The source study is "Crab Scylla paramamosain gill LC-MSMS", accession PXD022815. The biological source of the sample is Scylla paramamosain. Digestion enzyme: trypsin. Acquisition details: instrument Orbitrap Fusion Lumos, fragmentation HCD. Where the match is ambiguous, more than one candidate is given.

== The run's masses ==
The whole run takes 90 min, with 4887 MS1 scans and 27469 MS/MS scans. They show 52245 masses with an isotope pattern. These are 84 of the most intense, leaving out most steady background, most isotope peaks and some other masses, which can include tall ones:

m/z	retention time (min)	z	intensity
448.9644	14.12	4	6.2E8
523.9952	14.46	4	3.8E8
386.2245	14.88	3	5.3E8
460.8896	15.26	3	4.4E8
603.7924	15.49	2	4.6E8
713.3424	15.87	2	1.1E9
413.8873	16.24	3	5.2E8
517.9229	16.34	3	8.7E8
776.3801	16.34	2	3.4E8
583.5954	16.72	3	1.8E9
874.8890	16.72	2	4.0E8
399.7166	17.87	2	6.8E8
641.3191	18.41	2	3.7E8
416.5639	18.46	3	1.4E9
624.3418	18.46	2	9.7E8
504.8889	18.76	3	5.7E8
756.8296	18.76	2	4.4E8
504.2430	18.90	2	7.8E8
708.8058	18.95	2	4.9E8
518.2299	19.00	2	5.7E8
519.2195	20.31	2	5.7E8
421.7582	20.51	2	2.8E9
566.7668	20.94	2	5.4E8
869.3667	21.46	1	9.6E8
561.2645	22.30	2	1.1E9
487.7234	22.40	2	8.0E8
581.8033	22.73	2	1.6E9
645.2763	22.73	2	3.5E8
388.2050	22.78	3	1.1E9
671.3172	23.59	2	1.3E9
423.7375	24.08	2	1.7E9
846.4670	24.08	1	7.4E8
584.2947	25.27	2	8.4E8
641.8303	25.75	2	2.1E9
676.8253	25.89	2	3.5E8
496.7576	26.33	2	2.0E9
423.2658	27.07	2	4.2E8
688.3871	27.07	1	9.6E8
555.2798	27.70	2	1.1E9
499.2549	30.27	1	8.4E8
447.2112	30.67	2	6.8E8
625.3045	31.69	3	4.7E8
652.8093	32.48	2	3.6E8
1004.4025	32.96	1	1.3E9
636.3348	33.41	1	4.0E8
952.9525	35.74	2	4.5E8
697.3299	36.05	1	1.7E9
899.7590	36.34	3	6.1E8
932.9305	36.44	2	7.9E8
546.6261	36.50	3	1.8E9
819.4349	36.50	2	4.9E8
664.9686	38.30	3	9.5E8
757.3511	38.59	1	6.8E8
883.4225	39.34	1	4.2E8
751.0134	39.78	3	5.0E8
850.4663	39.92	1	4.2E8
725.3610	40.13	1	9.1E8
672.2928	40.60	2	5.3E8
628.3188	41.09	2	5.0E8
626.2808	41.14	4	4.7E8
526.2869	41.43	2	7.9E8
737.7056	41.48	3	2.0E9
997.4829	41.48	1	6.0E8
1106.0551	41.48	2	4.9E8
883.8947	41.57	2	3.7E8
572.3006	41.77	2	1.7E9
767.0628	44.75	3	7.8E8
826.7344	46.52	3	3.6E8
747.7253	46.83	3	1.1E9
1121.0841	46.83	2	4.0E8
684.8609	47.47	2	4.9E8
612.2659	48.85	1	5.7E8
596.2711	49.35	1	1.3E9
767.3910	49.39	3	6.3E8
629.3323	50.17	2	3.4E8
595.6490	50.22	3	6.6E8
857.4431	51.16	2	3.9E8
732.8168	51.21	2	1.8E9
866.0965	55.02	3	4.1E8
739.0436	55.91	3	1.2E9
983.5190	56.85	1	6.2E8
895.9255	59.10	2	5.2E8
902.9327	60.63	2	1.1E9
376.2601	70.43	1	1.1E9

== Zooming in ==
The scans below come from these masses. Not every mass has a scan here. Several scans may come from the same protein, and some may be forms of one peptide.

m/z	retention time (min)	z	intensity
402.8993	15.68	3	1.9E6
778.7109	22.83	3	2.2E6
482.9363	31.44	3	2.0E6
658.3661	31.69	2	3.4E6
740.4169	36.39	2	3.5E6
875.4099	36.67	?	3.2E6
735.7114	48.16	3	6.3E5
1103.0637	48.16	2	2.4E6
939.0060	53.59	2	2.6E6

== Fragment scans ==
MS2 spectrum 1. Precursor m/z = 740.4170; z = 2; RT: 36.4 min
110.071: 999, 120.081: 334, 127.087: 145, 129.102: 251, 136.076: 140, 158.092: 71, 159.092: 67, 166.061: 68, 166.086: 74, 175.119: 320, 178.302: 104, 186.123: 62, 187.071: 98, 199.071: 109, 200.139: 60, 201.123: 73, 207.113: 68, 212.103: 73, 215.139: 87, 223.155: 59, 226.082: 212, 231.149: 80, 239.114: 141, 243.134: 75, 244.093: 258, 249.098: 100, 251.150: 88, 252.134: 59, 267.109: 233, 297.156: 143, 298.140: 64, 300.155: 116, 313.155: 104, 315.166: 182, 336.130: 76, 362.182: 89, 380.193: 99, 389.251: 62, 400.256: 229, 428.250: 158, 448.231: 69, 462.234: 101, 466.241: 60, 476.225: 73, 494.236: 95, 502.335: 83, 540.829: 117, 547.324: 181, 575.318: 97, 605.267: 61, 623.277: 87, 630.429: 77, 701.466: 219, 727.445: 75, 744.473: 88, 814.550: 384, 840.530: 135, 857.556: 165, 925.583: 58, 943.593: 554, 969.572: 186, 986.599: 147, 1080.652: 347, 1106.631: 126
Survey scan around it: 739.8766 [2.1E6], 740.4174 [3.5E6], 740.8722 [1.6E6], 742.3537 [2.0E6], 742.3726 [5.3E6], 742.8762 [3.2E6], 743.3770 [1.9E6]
Fragment matches: imm. H 110.071, y1-NH3 158.092, y1 175.119, b2-H2O 226.082, b2 244.093, IHE-H2O internal 362.182, IHE internal 380.193, y3 389.251, a4 466.241, b4-H2O 476.225, b4 494.236, y4 502.335, b5-H2O 605.267, b5 623.277, y6-NH3 727.445, y6 744.473, y7-NH3 840.530, y7 857.556, y8-NH3 969.572, y8 986.599, y9-NH3 1106.631
Peptide: ENIHELAK(carb)IITR [65%]; or something unlisted [35%]

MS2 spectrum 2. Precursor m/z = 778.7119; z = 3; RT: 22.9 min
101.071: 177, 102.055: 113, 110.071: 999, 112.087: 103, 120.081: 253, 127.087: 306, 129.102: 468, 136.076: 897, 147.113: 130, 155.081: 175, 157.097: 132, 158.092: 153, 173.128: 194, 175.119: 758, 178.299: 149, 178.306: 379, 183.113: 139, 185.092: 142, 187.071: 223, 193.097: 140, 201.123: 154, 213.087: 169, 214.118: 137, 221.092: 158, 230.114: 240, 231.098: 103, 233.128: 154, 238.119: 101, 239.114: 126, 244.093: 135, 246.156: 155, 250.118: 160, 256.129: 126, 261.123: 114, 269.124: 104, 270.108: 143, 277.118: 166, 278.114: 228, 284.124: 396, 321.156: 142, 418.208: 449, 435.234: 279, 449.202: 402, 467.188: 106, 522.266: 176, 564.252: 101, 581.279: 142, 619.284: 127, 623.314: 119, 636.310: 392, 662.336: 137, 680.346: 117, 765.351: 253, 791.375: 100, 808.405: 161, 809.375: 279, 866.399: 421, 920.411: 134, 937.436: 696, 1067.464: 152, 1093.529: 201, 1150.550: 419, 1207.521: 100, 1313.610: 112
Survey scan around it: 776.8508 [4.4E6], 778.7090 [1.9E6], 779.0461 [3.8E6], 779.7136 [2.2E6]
Fragment matches: imm. Q 101.071, imm. E 102.055, imm. H 110.071, imm. R-NH3 112.087, GV-CO internal 129.102, imm. Y 136.076, GV internal 157.097, y1-NH3 158.092, TV-CO internal 173.128, y1 175.119, TV-H2O internal 183.113, SP internal 185.092, YG-CO internal 193.097, TV internal 201.123, TE-H2O internal 213.087, VN internal 214.118, YG internal 221.092, TE internal 231.098, PY-CO internal 233.128, HT internal 239.114, EN internal 244.093, NY-CO internal 250.118, PY internal 261.123, NY internal 278.114, y2-NH3 321.156, y3-NH3 418.208, y3 435.234, y4 522.266, b5-NH3 564.252, b5 581.279, y5-NH3 619.284, y5 636.310, b6-H2O 662.336, b6 680.346, y6 765.351, b7-NH3 791.375, b7 808.405, y7 866.399, y8-NH3 920.411, y8 937.436, y10 1093.529, y11 1150.550, y12 1313.610
Peptide: GNK(carb)HTVQVNYGGVATENSPYR [70%]; or (carb)-GNKHTVQVNYGGVATENSPYR [15%]
Localization is not certain.

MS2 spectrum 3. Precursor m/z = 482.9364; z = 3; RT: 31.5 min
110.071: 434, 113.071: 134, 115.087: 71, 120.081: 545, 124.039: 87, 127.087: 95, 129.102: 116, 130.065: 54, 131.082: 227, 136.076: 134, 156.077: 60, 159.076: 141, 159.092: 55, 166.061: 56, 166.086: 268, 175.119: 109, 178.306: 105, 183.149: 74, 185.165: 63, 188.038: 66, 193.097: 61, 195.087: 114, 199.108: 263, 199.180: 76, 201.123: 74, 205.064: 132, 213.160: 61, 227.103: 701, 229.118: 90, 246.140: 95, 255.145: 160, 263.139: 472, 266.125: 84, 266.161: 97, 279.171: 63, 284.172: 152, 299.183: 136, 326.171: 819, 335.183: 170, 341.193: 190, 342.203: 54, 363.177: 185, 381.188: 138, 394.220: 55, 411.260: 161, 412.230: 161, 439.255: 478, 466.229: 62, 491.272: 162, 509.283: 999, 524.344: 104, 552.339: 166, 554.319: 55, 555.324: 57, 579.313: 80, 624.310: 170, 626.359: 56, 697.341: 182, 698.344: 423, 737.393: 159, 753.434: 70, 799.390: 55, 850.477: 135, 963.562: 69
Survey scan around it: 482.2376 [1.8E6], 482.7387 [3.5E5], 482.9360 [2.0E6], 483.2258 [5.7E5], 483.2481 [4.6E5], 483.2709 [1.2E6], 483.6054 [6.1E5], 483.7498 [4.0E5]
Fragment matches: imm. H 110.071, y1-H2O 129.102, a2 131.082, b2 159.076, y5++ 255.145, AGH internal 266.125, y2-H2O 266.161, y2 284.172, PEV internal 326.171, y3 341.193, EVI internal 342.203, PAGH internal 363.177, y4-H2O 394.220, y4 412.230, PEVI internal 439.255, b5-H2O 466.229, y5 509.283, PEVII internal 552.339, b6-H2O 579.313, y6 624.310, y7 737.393, y8 850.477, y9 963.562
Peptide: GTPEVIILDPAGHK [99%]

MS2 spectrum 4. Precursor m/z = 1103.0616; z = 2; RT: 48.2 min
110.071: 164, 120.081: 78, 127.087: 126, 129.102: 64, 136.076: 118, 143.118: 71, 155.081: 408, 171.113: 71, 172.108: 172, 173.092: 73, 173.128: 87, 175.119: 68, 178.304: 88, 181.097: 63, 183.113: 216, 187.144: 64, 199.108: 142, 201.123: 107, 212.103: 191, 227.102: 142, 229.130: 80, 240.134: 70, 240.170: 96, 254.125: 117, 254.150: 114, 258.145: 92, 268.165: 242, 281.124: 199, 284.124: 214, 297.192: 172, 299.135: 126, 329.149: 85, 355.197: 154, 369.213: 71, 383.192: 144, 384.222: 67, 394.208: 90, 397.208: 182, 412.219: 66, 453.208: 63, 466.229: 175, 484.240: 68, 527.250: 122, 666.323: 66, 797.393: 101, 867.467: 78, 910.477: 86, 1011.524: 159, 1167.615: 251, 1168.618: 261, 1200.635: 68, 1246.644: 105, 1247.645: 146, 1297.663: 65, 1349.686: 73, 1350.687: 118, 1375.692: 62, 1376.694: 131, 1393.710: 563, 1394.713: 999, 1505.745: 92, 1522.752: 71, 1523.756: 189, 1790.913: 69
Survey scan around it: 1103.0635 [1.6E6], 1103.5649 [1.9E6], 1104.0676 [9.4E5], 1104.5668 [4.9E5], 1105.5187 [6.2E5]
Fragment matches: imm. F 120.081, imm. Y 136.076, a2 173.128, b2-H2O 183.113, b2 201.123, GPG internal 212.103, GVT-H2O internal 240.134, b3-H2O 254.150, GVT internal 258.145, PGL internal 268.165, PEG internal 284.124, SGPG internal 299.135, y2 329.149, PEGV internal 383.192, PGLE internal 397.208, PEGVT internal 484.240, y4 527.250, y5-NH3 666.323, y6 797.393, y7 910.477, y8 1011.524, y10 1167.615, y10 isotope 1168.618, y12-H2O 1375.692, y12-NH3 1376.694, y12 1393.710, b16-NH3 1505.745
Peptide: VTASGPGLEPEGVTINRPTYF [90%]

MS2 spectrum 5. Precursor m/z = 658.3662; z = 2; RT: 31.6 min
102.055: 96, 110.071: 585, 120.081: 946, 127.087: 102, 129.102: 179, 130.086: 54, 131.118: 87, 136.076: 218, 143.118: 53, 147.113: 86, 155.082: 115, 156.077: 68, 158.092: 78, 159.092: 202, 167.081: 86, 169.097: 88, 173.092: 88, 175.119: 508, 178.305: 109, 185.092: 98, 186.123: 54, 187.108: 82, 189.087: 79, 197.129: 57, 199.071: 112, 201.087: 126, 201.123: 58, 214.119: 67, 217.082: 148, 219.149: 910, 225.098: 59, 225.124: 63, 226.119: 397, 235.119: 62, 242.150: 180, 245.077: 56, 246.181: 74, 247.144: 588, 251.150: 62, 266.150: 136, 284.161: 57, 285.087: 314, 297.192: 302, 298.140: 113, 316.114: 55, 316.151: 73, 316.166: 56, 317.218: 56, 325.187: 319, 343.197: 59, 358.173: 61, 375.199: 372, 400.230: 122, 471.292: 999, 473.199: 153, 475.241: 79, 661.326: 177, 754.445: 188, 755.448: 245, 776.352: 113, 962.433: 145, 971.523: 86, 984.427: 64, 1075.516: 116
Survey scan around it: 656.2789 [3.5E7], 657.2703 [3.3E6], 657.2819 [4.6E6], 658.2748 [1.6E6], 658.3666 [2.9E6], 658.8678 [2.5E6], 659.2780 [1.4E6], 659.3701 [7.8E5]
Fragment matches: imm. E 102.055, imm. F 120.081, y1-H2O 129.102, y1-NH3 130.086, y1 147.113, a2 219.149, PGA internal 226.119, y2 246.181, b2 247.144, PSV-H2O internal 266.150, PSV internal 284.161, VSE-H2O internal 298.140, VSE internal 316.151, y3 317.218, VPGA internal 325.187, y5 471.292, y8 754.445
Peptide: VFVSEPSVPGAVK [99%]

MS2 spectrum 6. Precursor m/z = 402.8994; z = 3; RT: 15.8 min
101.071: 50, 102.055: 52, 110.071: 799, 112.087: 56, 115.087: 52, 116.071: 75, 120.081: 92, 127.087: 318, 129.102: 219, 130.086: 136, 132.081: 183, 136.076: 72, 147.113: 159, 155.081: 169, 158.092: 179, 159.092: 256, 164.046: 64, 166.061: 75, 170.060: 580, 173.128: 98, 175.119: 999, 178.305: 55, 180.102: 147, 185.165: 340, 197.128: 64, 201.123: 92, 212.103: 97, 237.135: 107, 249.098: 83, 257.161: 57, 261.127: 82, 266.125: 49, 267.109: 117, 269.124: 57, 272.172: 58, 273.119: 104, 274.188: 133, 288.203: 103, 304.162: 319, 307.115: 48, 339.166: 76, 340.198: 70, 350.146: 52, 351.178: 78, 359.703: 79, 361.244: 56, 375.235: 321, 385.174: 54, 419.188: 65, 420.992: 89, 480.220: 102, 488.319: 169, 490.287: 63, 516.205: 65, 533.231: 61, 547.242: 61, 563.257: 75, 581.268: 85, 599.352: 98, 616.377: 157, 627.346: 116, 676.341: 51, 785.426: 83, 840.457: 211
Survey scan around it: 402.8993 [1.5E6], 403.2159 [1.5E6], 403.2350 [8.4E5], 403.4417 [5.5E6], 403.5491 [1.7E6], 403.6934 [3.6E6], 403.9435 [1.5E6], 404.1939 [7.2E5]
Fragment matches: imm. E 102.055, imm. H 110.071, y1-H2O 129.102, y1-NH3 130.086, y1 147.113, a2 185.165, GPG internal 212.103, y4-NH3++ 237.135, GPGG internal 269.124, GGVH internal 351.178, y3 361.244, y4 490.287, y5 627.346, y8 840.457
Peptide: VIGPGGVHETIK [90%]

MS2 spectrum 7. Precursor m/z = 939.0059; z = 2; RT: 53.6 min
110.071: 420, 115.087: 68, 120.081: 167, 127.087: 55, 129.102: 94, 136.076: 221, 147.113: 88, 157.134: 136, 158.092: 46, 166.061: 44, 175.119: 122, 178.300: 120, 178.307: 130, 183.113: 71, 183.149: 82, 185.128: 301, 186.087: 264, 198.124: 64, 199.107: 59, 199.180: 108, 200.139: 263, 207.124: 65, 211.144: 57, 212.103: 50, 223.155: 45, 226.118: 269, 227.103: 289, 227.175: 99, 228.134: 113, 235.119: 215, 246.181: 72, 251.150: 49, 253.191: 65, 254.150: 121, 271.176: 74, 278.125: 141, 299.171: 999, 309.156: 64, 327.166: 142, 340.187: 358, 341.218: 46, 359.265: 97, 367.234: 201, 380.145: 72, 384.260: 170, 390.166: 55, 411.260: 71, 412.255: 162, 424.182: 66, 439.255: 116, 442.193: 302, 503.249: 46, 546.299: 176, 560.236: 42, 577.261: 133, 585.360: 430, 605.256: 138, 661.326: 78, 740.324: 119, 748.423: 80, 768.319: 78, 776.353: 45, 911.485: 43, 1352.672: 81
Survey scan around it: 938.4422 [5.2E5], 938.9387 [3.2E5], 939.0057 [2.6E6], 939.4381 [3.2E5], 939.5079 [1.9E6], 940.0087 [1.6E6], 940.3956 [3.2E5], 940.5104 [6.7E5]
Fragment matches: y1-H2O 129.102, imm. Y 136.076, y1 147.113, a2 157.134, b2 185.128, y2 246.181, a3 271.176, b3 299.171, PQT-H2O internal 309.156, PQT internal 327.166, PEL internal 340.187, NIL internal 341.218, y3 359.265, TDY internal 380.145, a4 384.260, YPE internal 390.166, b4 412.255, PELV internal 439.255, PQTD internal 442.193, YPEL internal 503.249, y5 585.360, PQTDY internal 605.256, y6 748.423, PQTDYY internal 768.319, y7 911.485, y11 1352.672
Peptide: IANILPQTDYYPELVK [99%]

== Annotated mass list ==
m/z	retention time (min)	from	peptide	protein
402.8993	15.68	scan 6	VIGPGGVHETIK	Calponin-homology (CH) domain-containing protein (A0AAW0TUK1)
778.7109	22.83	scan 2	GNK(carb)HTVQVNYGGVATENSPYR (site uncertain)	Calponin-homology (CH) domain-containing protein (A0AAW0TUK1)
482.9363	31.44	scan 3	GTPEVIILDPAGHK	Calponin-homology (CH) domain-containing protein (A0AAW0TUK1)
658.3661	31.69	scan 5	VFVSEPSVPGAVK	Calponin-homology (CH) domain-containing protein (A0AAW0TUK1)
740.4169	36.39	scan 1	ENIHELAK(carb)IITR (uncertain)	Probable methylmalonate-semialdehyde/malonate-semialdehyde dehydrogenase [acylating], mitochondrial (A0AAW0T7E9), if the peptide is right
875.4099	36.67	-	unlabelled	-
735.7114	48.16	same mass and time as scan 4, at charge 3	VTASGPGLEPEGVTINRPTYF	Calponin-homology (CH) domain-containing protein (A0AAW0TUK1)
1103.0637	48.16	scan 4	VTASGPGLEPEGVTINRPTYF	Calponin-homology (CH) domain-containing protein (A0AAW0TUK1)
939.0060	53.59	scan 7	IANILPQTDYYPELVK	Calponin-homology (CH) domain-containing protein (A0AAW0TUK1)

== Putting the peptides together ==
- Scans 2, 3, 4, 5, 6 and 7: 6 peptides of Calponin-homology (CH) domain-containing protein (O3P69_012876, A0AAW0TUK1). These scans cover residues 378-398, 408-421, 513-524, 653-668 and 732-765 of its 1153 residues.